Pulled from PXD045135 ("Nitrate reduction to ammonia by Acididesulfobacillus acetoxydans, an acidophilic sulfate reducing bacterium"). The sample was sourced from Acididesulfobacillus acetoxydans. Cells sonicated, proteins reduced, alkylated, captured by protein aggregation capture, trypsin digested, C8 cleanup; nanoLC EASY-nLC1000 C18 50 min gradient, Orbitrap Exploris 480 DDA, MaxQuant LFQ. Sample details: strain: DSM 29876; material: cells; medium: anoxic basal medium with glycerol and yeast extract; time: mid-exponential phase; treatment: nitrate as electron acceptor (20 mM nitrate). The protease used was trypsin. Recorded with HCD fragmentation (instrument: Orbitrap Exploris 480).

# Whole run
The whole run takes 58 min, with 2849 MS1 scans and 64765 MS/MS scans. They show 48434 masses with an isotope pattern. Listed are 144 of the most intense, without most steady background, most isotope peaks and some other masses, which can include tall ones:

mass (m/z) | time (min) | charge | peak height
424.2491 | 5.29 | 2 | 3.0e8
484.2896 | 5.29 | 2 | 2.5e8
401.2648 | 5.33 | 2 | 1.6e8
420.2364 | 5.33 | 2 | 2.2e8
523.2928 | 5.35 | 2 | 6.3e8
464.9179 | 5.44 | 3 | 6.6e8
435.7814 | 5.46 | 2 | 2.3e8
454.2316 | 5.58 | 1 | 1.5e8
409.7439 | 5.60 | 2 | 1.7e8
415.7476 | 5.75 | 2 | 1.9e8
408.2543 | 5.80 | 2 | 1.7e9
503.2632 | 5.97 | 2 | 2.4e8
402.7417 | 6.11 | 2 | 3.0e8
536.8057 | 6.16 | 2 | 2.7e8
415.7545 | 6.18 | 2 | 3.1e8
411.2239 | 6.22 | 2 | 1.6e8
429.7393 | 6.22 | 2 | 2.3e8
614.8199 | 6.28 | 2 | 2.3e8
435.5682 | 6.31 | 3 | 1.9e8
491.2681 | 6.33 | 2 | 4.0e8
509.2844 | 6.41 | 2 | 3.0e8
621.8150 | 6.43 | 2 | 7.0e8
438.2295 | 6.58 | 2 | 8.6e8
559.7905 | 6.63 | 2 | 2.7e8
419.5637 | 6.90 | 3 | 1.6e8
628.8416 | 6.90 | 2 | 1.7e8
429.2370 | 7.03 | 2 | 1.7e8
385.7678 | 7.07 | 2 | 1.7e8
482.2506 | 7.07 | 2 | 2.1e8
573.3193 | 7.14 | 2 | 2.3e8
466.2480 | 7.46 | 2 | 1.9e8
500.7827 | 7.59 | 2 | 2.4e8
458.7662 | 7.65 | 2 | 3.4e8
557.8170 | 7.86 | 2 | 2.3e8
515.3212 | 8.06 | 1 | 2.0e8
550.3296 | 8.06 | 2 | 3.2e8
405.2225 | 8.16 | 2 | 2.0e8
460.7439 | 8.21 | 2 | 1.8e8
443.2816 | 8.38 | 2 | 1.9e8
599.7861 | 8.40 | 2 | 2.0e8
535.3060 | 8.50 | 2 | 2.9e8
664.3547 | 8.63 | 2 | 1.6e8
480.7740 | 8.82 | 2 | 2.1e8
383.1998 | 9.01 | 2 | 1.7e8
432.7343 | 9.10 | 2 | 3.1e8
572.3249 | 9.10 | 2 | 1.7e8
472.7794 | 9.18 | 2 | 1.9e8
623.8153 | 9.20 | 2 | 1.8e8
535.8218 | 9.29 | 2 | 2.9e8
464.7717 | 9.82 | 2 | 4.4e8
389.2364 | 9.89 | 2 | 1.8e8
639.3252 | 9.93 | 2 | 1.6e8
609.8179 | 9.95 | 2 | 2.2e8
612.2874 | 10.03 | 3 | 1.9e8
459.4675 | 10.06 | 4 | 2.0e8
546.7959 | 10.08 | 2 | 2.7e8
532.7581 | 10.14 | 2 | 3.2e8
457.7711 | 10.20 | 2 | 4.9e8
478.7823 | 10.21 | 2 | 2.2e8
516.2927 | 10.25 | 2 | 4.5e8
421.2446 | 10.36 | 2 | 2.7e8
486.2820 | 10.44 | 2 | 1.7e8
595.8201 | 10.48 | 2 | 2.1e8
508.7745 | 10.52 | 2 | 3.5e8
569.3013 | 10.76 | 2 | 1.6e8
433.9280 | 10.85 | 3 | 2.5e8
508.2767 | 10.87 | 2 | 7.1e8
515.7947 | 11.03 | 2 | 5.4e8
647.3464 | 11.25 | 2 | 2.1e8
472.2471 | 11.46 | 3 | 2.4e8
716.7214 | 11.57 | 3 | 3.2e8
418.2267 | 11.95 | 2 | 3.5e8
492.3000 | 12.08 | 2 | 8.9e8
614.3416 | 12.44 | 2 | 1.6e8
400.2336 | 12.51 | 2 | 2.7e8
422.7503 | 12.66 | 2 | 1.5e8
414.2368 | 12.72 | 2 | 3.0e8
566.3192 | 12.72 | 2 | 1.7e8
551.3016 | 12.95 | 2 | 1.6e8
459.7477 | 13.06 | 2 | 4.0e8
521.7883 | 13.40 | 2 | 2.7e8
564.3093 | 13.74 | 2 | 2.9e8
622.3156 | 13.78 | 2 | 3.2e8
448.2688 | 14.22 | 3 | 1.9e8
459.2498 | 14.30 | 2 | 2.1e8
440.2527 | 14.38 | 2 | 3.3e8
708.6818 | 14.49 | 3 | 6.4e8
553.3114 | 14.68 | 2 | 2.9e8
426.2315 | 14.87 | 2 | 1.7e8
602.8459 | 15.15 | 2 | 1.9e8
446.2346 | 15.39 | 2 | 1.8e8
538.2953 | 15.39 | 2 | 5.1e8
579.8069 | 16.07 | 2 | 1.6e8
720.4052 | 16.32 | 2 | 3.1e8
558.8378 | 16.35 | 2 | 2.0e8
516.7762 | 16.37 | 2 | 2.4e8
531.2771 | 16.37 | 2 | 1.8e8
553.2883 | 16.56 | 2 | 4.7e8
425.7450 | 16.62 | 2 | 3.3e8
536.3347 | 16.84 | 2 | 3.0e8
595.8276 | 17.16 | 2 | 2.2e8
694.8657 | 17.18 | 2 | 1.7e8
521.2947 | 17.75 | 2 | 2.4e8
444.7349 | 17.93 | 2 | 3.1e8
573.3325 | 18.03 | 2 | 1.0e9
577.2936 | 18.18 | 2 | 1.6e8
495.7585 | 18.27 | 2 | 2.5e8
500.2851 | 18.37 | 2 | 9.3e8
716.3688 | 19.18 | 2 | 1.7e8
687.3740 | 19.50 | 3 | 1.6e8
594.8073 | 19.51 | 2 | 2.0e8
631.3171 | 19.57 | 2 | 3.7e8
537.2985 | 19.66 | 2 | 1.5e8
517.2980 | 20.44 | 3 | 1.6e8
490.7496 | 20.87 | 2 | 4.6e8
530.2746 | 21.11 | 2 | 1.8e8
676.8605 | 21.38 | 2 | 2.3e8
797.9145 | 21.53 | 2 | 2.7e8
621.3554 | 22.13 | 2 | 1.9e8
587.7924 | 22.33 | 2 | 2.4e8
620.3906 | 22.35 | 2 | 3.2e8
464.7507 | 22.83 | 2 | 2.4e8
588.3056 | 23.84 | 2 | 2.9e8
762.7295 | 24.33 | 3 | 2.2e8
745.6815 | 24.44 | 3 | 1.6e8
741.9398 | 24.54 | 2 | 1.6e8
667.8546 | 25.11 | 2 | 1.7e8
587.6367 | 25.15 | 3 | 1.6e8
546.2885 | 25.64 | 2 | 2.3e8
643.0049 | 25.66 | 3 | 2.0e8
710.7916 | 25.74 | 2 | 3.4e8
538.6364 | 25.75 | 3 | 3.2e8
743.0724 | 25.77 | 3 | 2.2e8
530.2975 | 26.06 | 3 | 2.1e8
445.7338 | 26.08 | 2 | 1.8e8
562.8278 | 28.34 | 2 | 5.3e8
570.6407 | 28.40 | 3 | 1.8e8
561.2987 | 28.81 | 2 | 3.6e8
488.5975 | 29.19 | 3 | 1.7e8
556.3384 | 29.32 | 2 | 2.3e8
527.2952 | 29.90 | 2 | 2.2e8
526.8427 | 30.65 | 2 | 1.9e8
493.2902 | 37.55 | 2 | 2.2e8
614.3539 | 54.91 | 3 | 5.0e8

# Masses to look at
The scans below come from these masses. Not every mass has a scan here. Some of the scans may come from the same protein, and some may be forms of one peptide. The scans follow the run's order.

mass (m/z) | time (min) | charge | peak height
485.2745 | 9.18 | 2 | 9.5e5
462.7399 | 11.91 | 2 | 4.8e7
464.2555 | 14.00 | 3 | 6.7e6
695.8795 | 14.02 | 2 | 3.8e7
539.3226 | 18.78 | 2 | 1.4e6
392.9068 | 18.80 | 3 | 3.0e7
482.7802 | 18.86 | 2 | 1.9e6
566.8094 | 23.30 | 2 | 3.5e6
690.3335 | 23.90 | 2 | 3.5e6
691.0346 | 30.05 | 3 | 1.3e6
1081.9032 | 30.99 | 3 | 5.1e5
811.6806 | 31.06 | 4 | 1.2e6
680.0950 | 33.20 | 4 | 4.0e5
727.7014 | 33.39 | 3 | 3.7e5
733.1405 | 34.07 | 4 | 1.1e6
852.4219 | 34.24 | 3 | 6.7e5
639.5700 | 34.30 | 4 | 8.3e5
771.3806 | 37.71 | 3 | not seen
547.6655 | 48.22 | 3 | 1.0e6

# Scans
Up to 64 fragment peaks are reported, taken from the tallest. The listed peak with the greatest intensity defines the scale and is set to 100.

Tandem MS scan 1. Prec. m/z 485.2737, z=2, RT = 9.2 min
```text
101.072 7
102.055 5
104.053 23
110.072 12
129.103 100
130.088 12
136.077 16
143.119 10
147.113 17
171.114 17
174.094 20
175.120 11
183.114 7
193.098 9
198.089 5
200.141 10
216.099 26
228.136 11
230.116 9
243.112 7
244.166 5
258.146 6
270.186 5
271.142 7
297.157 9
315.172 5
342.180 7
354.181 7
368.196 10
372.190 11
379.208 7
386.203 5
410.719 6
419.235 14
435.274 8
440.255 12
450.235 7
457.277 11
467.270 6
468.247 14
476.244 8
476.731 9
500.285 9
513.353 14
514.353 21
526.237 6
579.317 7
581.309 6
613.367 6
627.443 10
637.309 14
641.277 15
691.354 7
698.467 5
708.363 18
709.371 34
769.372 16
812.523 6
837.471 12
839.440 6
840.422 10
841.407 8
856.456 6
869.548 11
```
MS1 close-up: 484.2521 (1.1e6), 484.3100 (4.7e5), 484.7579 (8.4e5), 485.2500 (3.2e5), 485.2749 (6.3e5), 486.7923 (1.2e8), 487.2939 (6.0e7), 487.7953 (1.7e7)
Possible identities:
- INELAAKPN | 0.80
From: L-glutamate gamma-semialdehyde dehydrogenase (DEACI_1914, A0A8S0X513), if the peptide is right
Peaks accounted for:
* 102.055 = Imm-E
* 200.141 = a2
* 228.136 = b2
* 230.116 = y2
* 500.285 = y5
* 613.367 = y6
* 837.471 = b8
* 839.440 = y8-NH3
* 856.456 = y8

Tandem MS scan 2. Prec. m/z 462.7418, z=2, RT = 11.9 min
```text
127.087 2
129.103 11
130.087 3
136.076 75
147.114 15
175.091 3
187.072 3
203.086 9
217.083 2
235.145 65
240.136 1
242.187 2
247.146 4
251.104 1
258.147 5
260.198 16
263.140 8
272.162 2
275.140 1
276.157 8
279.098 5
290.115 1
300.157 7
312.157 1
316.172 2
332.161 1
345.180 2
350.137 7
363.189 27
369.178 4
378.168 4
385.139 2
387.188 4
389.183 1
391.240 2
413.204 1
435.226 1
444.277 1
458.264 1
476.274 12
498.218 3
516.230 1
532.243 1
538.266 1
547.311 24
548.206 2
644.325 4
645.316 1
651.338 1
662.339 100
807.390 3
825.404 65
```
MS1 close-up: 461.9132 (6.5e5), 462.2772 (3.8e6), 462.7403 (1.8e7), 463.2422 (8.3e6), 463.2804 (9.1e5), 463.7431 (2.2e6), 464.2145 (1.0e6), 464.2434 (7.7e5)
Possible identities:
- VYDALSEK | 0.99
From: L-glutamate gamma-semialdehyde dehydrogenase (DEACI_1914, A0A8S0X513)
Peaks accounted for:
* 129.103 = y1-H2O
* 130.087 = y1-NH3
* 136.076 = Imm-Y
* 147.114 = y1
* 187.072 = internal-DA
* 217.083 = internal-SE
* 235.145 = a2
* 251.104 = internal-YD-CO
* 258.147 = y2-H2O
* 263.140 = b2
* 272.162 = internal-ALS
* 276.157 = y2
* 279.098 = internal-YD
* 300.157 = internal-DAL
* 345.180 = y3-H2O
* 350.137 = internal-YDA
* 363.189 = y3
* 378.168 = b3
* 387.188 = internal-DALS
* 413.204 = y7++
* 458.264 = y4-H2O
* 476.274 = y4
* 547.311 = y5
* 644.325 = y6-H2O
* 645.316 = y6-NH3
* 662.339 = y6
* 807.390 = y7-H2O
* 825.404 = y7

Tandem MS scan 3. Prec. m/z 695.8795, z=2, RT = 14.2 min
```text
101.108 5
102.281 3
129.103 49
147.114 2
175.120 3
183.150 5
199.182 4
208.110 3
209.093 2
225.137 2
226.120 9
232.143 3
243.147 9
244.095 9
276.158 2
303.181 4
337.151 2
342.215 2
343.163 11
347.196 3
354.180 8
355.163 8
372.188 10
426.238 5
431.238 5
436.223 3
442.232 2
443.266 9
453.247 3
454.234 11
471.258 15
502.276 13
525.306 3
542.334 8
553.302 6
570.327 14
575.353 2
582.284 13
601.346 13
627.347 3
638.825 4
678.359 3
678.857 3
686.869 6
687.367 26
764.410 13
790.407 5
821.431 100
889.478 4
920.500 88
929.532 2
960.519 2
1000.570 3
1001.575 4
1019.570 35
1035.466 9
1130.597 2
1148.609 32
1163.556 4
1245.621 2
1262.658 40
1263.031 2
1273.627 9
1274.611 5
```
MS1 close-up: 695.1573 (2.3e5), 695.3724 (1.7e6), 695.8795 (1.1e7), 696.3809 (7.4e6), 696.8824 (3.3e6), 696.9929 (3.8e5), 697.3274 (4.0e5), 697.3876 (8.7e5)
Possible identities:
- KNEVVGYVAQAGR | 0.99
From: L-glutamate gamma-semialdehyde dehydrogenase (DEACI_1914, A0A8S0X513)
Peaks accounted for:
* 101.108 = a1
* 175.120 = y1
* 225.137 = b2-H2O
* 226.120 = b2-NH3
* 232.143 = y2
* 243.147 = b2
* 244.095 = internal-NE
* 303.181 = y3
* 343.163 = internal-NEV
* 354.180 = b3-H2O
* 355.163 = b3-NH3
* 372.188 = b3
* 431.238 = y4
* 442.232 = internal-NEVV
* 443.266 = a4
* 453.247 = b4-H2O
* 454.234 = b4-NH3
* 471.258 = b4
* 502.276 = y5
* 542.334 = a5
* 553.302 = b5-NH3
* 570.327 = b5
* 601.346 = y6
* 627.347 = b6
* 686.869 = prec-H2O++
* 687.367 = prec-NH3++
* 764.410 = y7
* 790.407 = b7
* 821.431 = y8
* 889.478 = b8
* 920.500 = y9
* 960.519 = b9
* 1019.570 = y10
* 1130.597 = y11-H2O
* 1148.609 = y11
* 1245.621 = y12-NH3
* 1262.658 = y12

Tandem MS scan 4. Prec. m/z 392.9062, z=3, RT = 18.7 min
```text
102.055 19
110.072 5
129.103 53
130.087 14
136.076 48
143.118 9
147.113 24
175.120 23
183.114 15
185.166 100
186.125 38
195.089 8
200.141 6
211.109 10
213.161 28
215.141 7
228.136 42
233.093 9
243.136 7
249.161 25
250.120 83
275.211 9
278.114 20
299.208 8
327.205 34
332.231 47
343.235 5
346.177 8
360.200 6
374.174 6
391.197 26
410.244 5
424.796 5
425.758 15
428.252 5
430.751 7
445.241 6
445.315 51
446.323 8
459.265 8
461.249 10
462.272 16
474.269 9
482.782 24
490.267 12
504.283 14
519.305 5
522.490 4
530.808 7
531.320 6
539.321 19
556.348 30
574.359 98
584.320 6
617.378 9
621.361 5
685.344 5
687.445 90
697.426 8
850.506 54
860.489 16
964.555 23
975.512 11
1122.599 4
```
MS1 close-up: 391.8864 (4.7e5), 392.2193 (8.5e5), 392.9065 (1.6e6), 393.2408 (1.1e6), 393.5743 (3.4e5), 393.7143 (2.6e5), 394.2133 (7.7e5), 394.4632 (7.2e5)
Possible identities:
- VLNYIEIGKK | 0.99
From: L-glutamate gamma-semialdehyde dehydrogenase (DEACI_1914, A0A8S0X513)
Peaks accounted for:
* 102.055 = Imm-E
* 129.103 = y1-H2O
* 130.087 = y1-NH3
* 136.076 = Imm-Y
* 147.113 = y1
* 185.166 = a2
* 186.125 = internal-GK
* 200.141 = internal-LN-CO
* 213.161 = b2
* 215.141 = internal-IE-CO
* 228.136 = internal-LN
* 243.136 = internal-IE
* 250.120 = internal-NY-CO
* 275.211 = y2
* 278.114 = internal-NY
* 299.208 = a3
* 327.205 = b3
* 332.231 = y3
* 391.197 = internal-LNY
* 425.758 = y7++
* 428.252 = internal-EIGK
* 445.315 = y4
* 462.272 = a4
* 474.269 = y8-NH3++
* 482.782 = y8++
* 490.267 = b4
* 504.283 = internal-LNYI
* 530.808 = y9-NH3++
* 539.321 = y9++
* 556.348 = y5-H2O
* 574.359 = y5
* 687.445 = y6
* 850.506 = y7
* 964.555 = y8

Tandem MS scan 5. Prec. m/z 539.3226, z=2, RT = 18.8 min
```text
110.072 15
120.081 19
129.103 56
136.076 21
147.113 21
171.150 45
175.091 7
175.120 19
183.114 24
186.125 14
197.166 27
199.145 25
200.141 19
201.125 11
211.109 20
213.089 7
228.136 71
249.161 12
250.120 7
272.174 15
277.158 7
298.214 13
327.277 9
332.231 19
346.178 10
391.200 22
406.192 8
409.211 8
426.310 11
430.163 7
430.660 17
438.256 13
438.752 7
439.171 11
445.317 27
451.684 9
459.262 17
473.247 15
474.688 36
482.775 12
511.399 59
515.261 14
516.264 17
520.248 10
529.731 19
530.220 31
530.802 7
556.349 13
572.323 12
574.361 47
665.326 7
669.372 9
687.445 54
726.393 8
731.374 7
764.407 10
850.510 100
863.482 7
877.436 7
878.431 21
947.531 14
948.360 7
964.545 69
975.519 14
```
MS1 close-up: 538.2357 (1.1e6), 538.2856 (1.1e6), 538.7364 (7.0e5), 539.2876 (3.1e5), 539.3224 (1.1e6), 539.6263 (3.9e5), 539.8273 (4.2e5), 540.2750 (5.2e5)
Relative to scan 4, the neutral mass is about 99.07 Da lighter. The two peak together, so the shorter may have broken off the longer in the ion source. Shared peaks include that scan's y1, y3, y4, y5, y6, y7, y8 and y8++. Moved by the same mass: scan 4's b3 to 228.136 (b2 here), b4 to 391.200 (b3 here).
Possible identities:
- LNYIEIGKK | 0.99
From: L-glutamate gamma-semialdehyde dehydrogenase (DEACI_1914, A0A8S0X513)
Peaks accounted for:
* 129.103 = y1-H2O
* 136.076 = Imm-Y
* 147.113 = y1
* 186.125 = internal-GK
* 200.141 = a2
* 211.109 = b2-NH3
* 228.136 = b2
* 249.161 = internal-YI-CO
* 277.158 = internal-YI
* 332.231 = y3
* 391.200 = b3
* 445.317 = y4
* 482.775 = y8++
* 530.802 = prec-NH3++
* 556.349 = y5-H2O
* 574.361 = y5
* 687.445 = y6
* 850.510 = y7
* 947.531 = y8-NH3
* 964.545 = y8

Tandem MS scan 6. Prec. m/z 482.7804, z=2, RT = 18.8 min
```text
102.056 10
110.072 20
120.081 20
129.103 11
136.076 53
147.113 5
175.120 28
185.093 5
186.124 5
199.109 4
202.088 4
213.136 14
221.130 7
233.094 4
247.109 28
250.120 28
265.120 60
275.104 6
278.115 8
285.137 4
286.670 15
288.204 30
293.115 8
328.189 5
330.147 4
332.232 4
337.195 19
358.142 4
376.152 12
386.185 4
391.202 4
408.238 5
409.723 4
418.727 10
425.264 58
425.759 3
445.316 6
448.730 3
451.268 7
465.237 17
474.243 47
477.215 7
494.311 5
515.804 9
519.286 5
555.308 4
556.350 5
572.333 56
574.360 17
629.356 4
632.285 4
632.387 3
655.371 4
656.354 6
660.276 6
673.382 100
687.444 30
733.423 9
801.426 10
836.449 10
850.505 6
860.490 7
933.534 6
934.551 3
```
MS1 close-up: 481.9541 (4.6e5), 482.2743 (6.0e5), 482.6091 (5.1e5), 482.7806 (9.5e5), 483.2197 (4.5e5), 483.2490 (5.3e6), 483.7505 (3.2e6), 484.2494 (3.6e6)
Against scan 5, this peptide measures about 113.08 Da lighter. Shared peaks include that scan's y1, y3, y4, y5, y6 and y7. Moved by the same mass: scan 5's b3 to 278.115 (b2 here).
Possible identities:
- NYIEIGKK | 0.90
From: L-glutamate gamma-semialdehyde dehydrogenase (DEACI_1914, A0A8S0X513)
Peaks accounted for:
* 102.056 = Imm-E
* 129.103 = y1-H2O
* 136.076 = Imm-Y
* 147.113 = y1
* 250.120 = a2
* 278.115 = b2
* 332.232 = y3
* 391.202 = b3
* 409.723 = b7++
* 425.759 = y7++
* 445.316 = y4
* 519.286 = internal-YIEI
* 556.350 = y5-H2O
* 574.360 = y5
* 687.444 = y6
* 801.426 = b7-NH3
* 850.505 = y7

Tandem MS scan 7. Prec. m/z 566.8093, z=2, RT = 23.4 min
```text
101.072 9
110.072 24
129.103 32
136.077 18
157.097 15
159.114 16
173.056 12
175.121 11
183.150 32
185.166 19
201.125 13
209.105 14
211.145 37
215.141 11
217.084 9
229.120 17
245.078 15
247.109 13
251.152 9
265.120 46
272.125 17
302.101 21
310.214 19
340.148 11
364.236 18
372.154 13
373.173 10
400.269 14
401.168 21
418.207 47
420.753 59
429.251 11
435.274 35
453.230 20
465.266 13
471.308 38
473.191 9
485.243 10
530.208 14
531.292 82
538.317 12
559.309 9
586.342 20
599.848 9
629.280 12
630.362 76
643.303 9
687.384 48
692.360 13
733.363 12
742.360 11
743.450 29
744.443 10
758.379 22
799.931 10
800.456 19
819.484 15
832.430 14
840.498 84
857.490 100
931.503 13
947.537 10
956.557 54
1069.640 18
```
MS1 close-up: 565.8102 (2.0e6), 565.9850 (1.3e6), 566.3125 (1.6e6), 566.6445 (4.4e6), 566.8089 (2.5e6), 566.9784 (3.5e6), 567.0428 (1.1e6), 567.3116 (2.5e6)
Possible identities:
- EYPLVIGGER | 0.99
From: L-glutamate gamma-semialdehyde dehydrogenase (DEACI_1914, A0A8S0X513)
Peaks accounted for:
* 136.077 = Imm-Y
* 175.121 = y1
* 265.120 = a2
* 310.214 = internal-PLV
* 372.154 = b3-H2O
* 418.207 = y4
* 420.753 = y8++
* 485.243 = b4-H2O
* 531.292 = y5
* 630.362 = y6
* 743.450 = y7
* 840.498 = y8

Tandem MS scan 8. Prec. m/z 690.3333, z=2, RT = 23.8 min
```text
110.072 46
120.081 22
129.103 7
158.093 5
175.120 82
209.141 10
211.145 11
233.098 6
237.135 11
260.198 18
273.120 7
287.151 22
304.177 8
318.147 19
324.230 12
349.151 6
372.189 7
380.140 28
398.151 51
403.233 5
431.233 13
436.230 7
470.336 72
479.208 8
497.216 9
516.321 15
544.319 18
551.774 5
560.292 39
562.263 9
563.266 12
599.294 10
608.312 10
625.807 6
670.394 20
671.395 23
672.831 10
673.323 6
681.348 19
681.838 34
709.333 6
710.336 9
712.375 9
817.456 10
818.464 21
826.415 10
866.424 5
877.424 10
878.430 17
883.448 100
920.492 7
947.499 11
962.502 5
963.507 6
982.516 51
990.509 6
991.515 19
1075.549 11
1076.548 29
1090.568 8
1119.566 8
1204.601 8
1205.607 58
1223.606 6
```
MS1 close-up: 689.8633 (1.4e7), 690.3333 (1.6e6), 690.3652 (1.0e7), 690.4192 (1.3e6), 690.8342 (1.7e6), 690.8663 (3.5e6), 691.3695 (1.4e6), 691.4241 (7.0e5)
Possible identities:
- EMHVGNLYFNR | 0.99
From: L-glutamate gamma-semialdehyde dehydrogenase (DEACI_1914, A0A8S0X513)
Peaks accounted for:
* 110.072 = Imm-H
* 120.081 = Imm-F
* 158.093 = y1-NH3
* 175.120 = y1
* 209.141 = internal-HV-CO
* 233.098 = a2
* 237.135 = internal-HV
* 380.140 = b3-H2O
* 398.151 = b3
* 436.230 = y3
* 479.208 = b4-H2O
* 497.216 = b4
* 551.774 = y9-NH3++
* 560.292 = y9++
* 599.294 = y4
* 625.807 = y10++
* 712.375 = y5
* 826.415 = y6
* 866.424 = y7-NH3
* 883.448 = y7
* 982.516 = y8
* 1119.566 = y9
Likely also present: FREEFPAIVDR, 2+, precursor 689.86. Ions: b2 304.177, b4 562.263, b5 709.333, y7 817.456, b7 877.424, b8 990.509, b10 1204.601

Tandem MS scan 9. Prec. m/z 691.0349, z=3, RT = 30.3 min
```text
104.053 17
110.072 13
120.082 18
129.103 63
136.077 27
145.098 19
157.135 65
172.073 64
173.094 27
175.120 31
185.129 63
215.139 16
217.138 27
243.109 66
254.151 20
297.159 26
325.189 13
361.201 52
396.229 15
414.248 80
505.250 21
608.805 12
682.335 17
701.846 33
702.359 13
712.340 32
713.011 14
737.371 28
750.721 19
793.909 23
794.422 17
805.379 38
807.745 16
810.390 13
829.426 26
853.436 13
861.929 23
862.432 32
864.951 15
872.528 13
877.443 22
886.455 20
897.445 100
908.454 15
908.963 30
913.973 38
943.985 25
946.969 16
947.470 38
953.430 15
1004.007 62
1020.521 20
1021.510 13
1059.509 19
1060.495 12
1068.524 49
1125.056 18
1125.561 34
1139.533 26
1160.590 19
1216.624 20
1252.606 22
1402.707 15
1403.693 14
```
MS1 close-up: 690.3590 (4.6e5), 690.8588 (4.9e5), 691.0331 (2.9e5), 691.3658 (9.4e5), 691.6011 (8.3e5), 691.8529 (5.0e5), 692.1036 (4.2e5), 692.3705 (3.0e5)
Possible identities:
- ALASAALAWGSWQKTDPAAR | 0.90
From: L-glutamate gamma-semialdehyde dehydrogenase (DEACI_1914, A0A8S0X513)
Peaks accounted for:
* 157.135 = a2
* 175.120 = y1
* 185.129 = b2
* 325.189 = b4-H2O
* 396.229 = b5-H2O
* 414.248 = y4
* 608.805 = y11++
* 701.846 = y12++
* 737.371 = y13++
* 793.909 = y14++
* 829.426 = b16++
* 864.951 = y16++
* 943.985 = y18++
* 1216.624 = y11
* 1402.707 = y12

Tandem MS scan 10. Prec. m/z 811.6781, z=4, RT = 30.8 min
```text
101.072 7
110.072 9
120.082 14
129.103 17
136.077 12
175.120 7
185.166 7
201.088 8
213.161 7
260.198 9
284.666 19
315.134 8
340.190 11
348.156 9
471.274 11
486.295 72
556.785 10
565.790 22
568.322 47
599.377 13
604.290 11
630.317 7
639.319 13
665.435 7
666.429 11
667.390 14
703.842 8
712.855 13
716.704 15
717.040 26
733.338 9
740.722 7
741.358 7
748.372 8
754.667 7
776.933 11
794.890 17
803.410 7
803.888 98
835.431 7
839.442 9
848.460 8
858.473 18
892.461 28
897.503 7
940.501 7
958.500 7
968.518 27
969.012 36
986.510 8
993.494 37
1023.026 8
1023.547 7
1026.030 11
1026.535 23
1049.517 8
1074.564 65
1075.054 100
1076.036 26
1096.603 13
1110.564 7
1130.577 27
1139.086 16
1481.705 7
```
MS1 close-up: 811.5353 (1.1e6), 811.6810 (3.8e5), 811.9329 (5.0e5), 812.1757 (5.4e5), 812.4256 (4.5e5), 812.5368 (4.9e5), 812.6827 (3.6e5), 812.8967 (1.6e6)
Possible identities:
- EGKLLLGGEAGAPDGYYVRPTIFGDVPPQAR | 0.90
From: L-glutamate gamma-semialdehyde dehydrogenase (DEACI_1914, A0A8S0X513)
Peaks accounted for:
* 101.072 = Imm-Q
* 120.082 = Imm-F
* 136.077 = Imm-Y
* 175.120 = y1
* 284.666 = y5++
* 315.134 = internal-GGEA
* 471.274 = y4
* 568.322 = y5
* 667.390 = y6
* 716.704 = y19+++
* 717.040 = y19+++ 13C
* 776.933 = y14++
* 839.442 = y8
* 858.473 = y15++
* 897.503 = b9
* 968.518 = y17++
* 969.012 = y17++ 13C
* 986.510 = y9
* 1026.030 = y18++
* 1026.535 = y18++ 13C
* 1074.564 = y19++
* 1096.603 = b12

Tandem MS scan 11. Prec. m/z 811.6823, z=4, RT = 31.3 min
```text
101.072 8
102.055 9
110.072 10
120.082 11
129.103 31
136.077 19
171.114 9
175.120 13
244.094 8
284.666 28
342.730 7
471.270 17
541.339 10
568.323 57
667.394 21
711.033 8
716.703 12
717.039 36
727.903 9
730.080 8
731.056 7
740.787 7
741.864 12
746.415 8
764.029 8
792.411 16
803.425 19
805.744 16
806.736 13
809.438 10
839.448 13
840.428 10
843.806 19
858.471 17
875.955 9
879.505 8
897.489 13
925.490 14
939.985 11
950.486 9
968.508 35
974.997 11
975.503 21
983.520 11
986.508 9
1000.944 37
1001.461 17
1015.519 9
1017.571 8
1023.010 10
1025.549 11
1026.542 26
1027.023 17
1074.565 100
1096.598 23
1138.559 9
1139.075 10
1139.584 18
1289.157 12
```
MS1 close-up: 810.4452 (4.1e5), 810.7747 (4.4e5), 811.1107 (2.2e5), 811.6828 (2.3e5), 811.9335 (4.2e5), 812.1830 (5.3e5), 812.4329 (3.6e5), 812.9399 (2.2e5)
The same precursor as scan 10. Shared peaks include that scan's y5++, y6, y8, y9, y15++, y17++, y19++ and y19+++.
Possible identities:
- EGKLLLGGEAGAPDGYYVRPTIFGDVPPQAR | 0.90
From: L-glutamate gamma-semialdehyde dehydrogenase (DEACI_1914, A0A8S0X513)
Peaks accounted for:
* 101.072 = Imm-Q
* 102.055 = a1
* 120.082 = Imm-F
* 136.077 = Imm-Y
* 171.114 = internal-LG
* 175.120 = y1
* 244.094 = internal-GGE
* 284.666 = y5++
* 471.270 = y4
* 541.339 = b5
* 568.323 = y5
* 667.394 = y6
* 716.703 = y19+++
* 839.448 = y8
* 858.471 = y15++
* 879.505 = b9-H2O
* 897.489 = b9
* 939.985 = y16++
* 968.508 = y17++
* 986.508 = y9
* 1025.549 = b11
* 1074.565 = y19++
* 1096.598 = b12
* 1138.559 = y21++
* 1289.157 = b25++

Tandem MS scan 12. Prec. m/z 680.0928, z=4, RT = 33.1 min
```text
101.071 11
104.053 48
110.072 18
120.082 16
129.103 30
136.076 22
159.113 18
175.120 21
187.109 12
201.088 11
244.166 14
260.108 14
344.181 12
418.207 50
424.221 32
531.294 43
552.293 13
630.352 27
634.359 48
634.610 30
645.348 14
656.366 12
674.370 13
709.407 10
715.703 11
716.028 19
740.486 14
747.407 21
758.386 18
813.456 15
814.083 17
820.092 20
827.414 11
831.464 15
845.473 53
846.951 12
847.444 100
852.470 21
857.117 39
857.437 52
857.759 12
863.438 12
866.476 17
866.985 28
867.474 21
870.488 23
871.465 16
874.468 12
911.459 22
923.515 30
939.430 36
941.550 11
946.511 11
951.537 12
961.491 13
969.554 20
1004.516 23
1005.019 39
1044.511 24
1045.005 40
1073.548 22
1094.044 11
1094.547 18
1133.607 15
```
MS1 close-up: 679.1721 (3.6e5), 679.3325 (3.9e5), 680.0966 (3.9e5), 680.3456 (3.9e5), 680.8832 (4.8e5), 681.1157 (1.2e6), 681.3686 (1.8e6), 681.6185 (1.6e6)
Against scan 7, this peptide measures about 1584.74 Da heavier. Shared peaks include scan 7's y1, y4, y5 and y6.
Possible identities:
- MQEALHSVEAEFGREYPLVIGGER | 0.90
From: L-glutamate gamma-semialdehyde dehydrogenase (DEACI_1914, A0A8S0X513)
Peaks accounted for:
* 101.071 = Imm-Q
* 104.053 = Imm-M
* 110.072 = Imm-H
* 120.082 = Imm-F
* 136.076 = Imm-Y
* 175.120 = y1
* 260.108 = b2
* 418.207 = y4
* 531.294 = y5
* 630.352 = y6
* 715.703 = y19+++
* 820.092 = y22+++
* 846.951 = y15++
* 911.459 = y16++
* 939.430 = b16++
* 1004.516 = y18++
* 1005.019 = y18++ 13C
* 1044.511 = b18++
* 1045.005 = b18++ 13C
* 1094.044 = b19++
* 1094.547 = b19++ 13C

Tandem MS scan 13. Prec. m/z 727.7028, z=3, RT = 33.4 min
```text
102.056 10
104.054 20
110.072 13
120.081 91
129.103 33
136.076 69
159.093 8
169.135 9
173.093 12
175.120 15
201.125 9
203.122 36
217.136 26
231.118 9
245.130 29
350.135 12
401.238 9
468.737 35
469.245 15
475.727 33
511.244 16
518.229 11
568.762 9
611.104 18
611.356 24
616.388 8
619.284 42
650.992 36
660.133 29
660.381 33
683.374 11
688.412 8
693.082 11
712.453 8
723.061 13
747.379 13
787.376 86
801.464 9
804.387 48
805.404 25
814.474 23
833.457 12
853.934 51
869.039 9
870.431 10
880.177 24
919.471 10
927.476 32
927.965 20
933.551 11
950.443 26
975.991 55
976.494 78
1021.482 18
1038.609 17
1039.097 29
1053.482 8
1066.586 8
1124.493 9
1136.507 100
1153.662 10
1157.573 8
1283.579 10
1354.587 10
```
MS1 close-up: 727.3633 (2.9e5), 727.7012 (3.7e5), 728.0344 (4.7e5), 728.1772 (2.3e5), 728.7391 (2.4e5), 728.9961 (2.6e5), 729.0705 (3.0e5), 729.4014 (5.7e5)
Possible identities:
- MVPFVNETLVDFRQESNR | 0.90
From: L-glutamate gamma-semialdehyde dehydrogenase (DEACI_1914, A0A8S0X513)
Peaks accounted for:
* 102.056 = Imm-E
* 104.054 = Imm-M
* 120.081 = Imm-F
* 175.120 = y1
* 203.122 = a2
* 231.118 = b2
* 468.737 = y7++
* 747.379 = y12++
* 804.387 = y13++
* 853.934 = y14++
* 927.476 = y15++
* 975.991 = y16++
* 976.494 = y16++ 13C

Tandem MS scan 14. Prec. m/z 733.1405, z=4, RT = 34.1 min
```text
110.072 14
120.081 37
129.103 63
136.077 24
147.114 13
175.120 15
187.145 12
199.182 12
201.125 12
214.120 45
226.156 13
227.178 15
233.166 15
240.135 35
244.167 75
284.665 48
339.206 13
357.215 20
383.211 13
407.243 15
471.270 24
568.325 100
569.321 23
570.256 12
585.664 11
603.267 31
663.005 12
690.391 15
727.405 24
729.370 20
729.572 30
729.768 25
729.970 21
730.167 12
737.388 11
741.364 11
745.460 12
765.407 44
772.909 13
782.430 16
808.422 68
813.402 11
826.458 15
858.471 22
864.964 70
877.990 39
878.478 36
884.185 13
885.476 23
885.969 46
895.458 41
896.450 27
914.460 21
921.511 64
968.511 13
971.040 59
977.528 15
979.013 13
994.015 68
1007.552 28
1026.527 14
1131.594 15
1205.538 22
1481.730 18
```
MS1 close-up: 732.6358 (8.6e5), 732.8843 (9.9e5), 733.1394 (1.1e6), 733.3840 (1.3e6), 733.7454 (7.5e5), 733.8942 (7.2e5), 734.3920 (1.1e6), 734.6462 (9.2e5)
Compared with scan 10, the neutral mass is about 314.15 Da lighter. The peaks in common include that scan's y1, y4, y5, y5++, y15++ and y17++.
Possible identities:
- LLLGGEAGAPDGYYVRPTIFGDVPPQAR | 0.90
From: L-glutamate gamma-semialdehyde dehydrogenase (DEACI_1914, A0A8S0X513)
Peaks accounted for:
* 120.081 = Imm-F
* 136.077 = Imm-Y
* 175.120 = y1
* 199.182 = a2
* 227.178 = b2
* 284.665 = y5++
* 471.270 = y4
* 568.325 = y5
* 727.405 = y13++
* 808.422 = b16-NH3++
* 858.471 = y15++
* 968.511 = y17++

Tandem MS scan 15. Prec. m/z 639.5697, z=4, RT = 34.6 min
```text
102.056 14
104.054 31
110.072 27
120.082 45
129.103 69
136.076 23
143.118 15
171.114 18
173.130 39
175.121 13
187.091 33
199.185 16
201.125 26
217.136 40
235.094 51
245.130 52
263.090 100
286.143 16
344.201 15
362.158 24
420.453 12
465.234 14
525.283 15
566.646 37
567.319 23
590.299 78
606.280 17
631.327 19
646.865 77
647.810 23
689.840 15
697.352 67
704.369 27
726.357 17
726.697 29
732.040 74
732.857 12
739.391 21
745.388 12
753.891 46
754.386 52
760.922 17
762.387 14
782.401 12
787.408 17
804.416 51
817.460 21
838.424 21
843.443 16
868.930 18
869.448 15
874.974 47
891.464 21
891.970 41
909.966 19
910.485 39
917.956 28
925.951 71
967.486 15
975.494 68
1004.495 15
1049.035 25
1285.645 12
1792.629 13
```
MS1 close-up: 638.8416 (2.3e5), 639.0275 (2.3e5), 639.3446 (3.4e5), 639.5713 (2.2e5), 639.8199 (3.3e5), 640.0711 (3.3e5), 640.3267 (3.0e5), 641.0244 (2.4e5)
Possible identities:
- MMVPFVNETLVDFRQESNRDK | 0.99
From: L-glutamate gamma-semialdehyde dehydrogenase (DEACI_1914, A0A8S0X513)
Peaks accounted for:
* 102.056 = Imm-E
* 104.054 = Imm-M
* 120.082 = Imm-F
* 129.103 = y1-H2O
* 217.136 = internal-PF-CO
* 235.094 = a2
* 245.130 = internal-PF
* 263.090 = b2
* 344.201 = internal-VPF
* 362.158 = b3
* 465.234 = y11+++
* 590.299 = y9++
* 606.280 = b5
* 647.810 = y10++
* 697.352 = y11++
* 732.040 = y18+++
* 745.388 = y12-NH3++
* 753.891 = y12++
* 754.386 = y12++ 13C
* 804.416 = y13++
* 868.930 = y14++
* 925.951 = y15++
* 975.494 = y16++
* 1049.035 = y17++

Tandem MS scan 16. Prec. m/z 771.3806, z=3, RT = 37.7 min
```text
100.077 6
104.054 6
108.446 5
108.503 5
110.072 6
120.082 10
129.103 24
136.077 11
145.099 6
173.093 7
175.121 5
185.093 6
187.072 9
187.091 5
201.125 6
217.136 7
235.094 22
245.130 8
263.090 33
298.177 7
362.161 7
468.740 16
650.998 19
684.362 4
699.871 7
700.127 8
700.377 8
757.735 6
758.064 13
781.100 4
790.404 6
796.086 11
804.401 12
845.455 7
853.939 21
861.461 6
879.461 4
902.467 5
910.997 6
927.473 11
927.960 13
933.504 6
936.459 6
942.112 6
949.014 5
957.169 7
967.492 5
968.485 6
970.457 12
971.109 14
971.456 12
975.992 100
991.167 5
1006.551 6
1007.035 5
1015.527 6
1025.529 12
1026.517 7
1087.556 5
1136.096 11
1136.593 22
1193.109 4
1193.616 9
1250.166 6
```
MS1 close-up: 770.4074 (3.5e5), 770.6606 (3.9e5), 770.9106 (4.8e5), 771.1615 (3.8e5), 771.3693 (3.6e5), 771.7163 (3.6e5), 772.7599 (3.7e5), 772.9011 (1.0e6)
Compared with scan 13, the neutral mass is about 131.03 Da heavier. Recurring here: scan 13's y1, y7++, y13++, y14++, y15++ and y16++. Shifted by that mass: scan 13's b2 to 362.161 (b3 here).
Possible identities:
- MMVPFVNETLVDFRQESNR | 0.90
From: L-glutamate gamma-semialdehyde dehydrogenase (DEACI_1914, A0A8S0X513)
Peaks accounted for:
* 104.054 = Imm-M
* 120.082 = Imm-F
* 175.121 = y1
* 217.136 = internal-PF-CO
* 235.094 = a2
* 245.130 = internal-PF
* 263.090 = b2
* 362.161 = b3
* 468.740 = y7++
* 650.998 = y16+++
* 804.401 = y13++
* 853.939 = y14++
* 927.473 = y15++
* 936.459 = y7
* 967.492 = y16-NH3++
* 975.992 = y16++
* 1025.529 = y17++

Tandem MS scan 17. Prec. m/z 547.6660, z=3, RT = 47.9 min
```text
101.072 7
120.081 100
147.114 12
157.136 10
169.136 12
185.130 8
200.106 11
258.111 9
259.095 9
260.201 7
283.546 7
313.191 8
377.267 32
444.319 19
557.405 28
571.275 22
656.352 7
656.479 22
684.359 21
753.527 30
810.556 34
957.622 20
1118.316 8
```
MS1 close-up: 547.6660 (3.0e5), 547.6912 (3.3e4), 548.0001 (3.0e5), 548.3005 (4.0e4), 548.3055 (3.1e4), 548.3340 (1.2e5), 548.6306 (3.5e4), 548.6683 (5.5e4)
Possible identities:
- IAQEEIFGPVLALIK | 0.99
From: L-glutamate gamma-semialdehyde dehydrogenase (DEACI_1914, A0A8S0X513)
Peaks accounted for:
* 101.072 = Imm-Q
* 120.081 = Imm-F
* 147.114 = y1
* 157.136 = a2
* 185.130 = b2
* 200.106 = internal-AQ
* 258.111 = internal-QE
* 259.095 = internal-EE
* 260.201 = y2
* 313.191 = b3
* 377.267 = y7++
* 444.319 = y4
* 557.405 = y5
* 571.275 = b5
* 656.479 = y6
* 684.359 = b6
* 753.527 = y7
* 810.556 = y8
* 957.622 = y9

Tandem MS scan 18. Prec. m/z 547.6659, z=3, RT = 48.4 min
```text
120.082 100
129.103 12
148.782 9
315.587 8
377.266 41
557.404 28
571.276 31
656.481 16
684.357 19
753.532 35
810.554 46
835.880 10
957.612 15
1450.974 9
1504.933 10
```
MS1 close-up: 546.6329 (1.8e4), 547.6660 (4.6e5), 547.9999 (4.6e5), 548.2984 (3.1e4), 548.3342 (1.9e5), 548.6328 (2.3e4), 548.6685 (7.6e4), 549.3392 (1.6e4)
The same precursor as scan 17. The peaks in common include scan 17's b5, b6, y5, y6, y7, y7++, y8 and y9.
Possible identities:
- IAQEEIFGPVLALIK | 0.90
From: L-glutamate gamma-semialdehyde dehydrogenase (DEACI_1914, A0A8S0X513)
Peaks accounted for:
* 120.082 = Imm-F
* 129.103 = y1-H2O
* 377.266 = y7++
* 557.404 = y5
* 571.276 = b5
* 656.481 = y6
* 684.357 = b6
* 753.532 = y7
* 810.554 = y8
* 957.612 = y9

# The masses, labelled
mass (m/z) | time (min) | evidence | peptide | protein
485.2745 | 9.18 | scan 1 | INELAAKPN (uncertain) | L-glutamate gamma-semialdehyde dehydrogenase (A0A8S0X513), if the peptide is right
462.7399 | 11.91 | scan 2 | VYDALSEK | L-glutamate gamma-semialdehyde dehydrogenase (A0A8S0X513)
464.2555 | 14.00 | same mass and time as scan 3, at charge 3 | KNEVVGYVAQAGR | L-glutamate gamma-semialdehyde dehydrogenase (A0A8S0X513)
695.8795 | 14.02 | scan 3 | KNEVVGYVAQAGR | L-glutamate gamma-semialdehyde dehydrogenase (A0A8S0X513)
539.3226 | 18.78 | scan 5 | LNYIEIGKK | L-glutamate gamma-semialdehyde dehydrogenase (A0A8S0X513)
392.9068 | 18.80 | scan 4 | VLNYIEIGKK | L-glutamate gamma-semialdehyde dehydrogenase (A0A8S0X513)
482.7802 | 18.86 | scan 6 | NYIEIGKK | L-glutamate gamma-semialdehyde dehydrogenase (A0A8S0X513)
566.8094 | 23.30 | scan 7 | EYPLVIGGER | L-glutamate gamma-semialdehyde dehydrogenase (A0A8S0X513)
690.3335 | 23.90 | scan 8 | EMHVGNLYFNR | L-glutamate gamma-semialdehyde dehydrogenase (A0A8S0X513)
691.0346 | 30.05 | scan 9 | ALASAALAWGSWQKTDPAAR | L-glutamate gamma-semialdehyde dehydrogenase (A0A8S0X513)
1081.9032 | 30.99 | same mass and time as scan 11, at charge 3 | EGKLLLGGEAGAPDGYYVRPTIFGDVPPQAR | L-glutamate gamma-semialdehyde dehydrogenase (A0A8S0X513)
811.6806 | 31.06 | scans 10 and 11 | EGKLLLGGEAGAPDGYYVRPTIFGDVPPQAR | L-glutamate gamma-semialdehyde dehydrogenase (A0A8S0X513)
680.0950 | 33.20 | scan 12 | MQEALHSVEAEFGREYPLVIGGER | L-glutamate gamma-semialdehyde dehydrogenase (A0A8S0X513)
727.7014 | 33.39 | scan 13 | MVPFVNETLVDFRQESNR | L-glutamate gamma-semialdehyde dehydrogenase (A0A8S0X513)
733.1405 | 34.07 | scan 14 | LLLGGEAGAPDGYYVRPTIFGDVPPQAR | L-glutamate gamma-semialdehyde dehydrogenase (A0A8S0X513)
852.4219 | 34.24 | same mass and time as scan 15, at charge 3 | MMVPFVNETLVDFRQESNRDK | L-glutamate gamma-semialdehyde dehydrogenase (A0A8S0X513)
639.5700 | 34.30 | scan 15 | MMVPFVNETLVDFRQESNRDK | L-glutamate gamma-semialdehyde dehydrogenase (A0A8S0X513)
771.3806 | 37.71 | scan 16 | MMVPFVNETLVDFRQESNR | L-glutamate gamma-semialdehyde dehydrogenase (A0A8S0X513)
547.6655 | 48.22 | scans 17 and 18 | IAQEEIFGPVLALIK | L-glutamate gamma-semialdehyde dehydrogenase (A0A8S0X513)

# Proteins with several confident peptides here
- Scans 2, 3, 4, 5, 6, 7, 8, 9, 10, 11, 12, 13, 14, 15, 16, 17 and 18: 15 peptides of L-glutamate gamma-semialdehyde dehydrogenase (DEACI_1914, A0A8S0X513). These scans cover residues 1-45, 60-72, 78-97, 332-339, 370-425 and 461-471 of its 514 residues. Scan 1 may belong here too.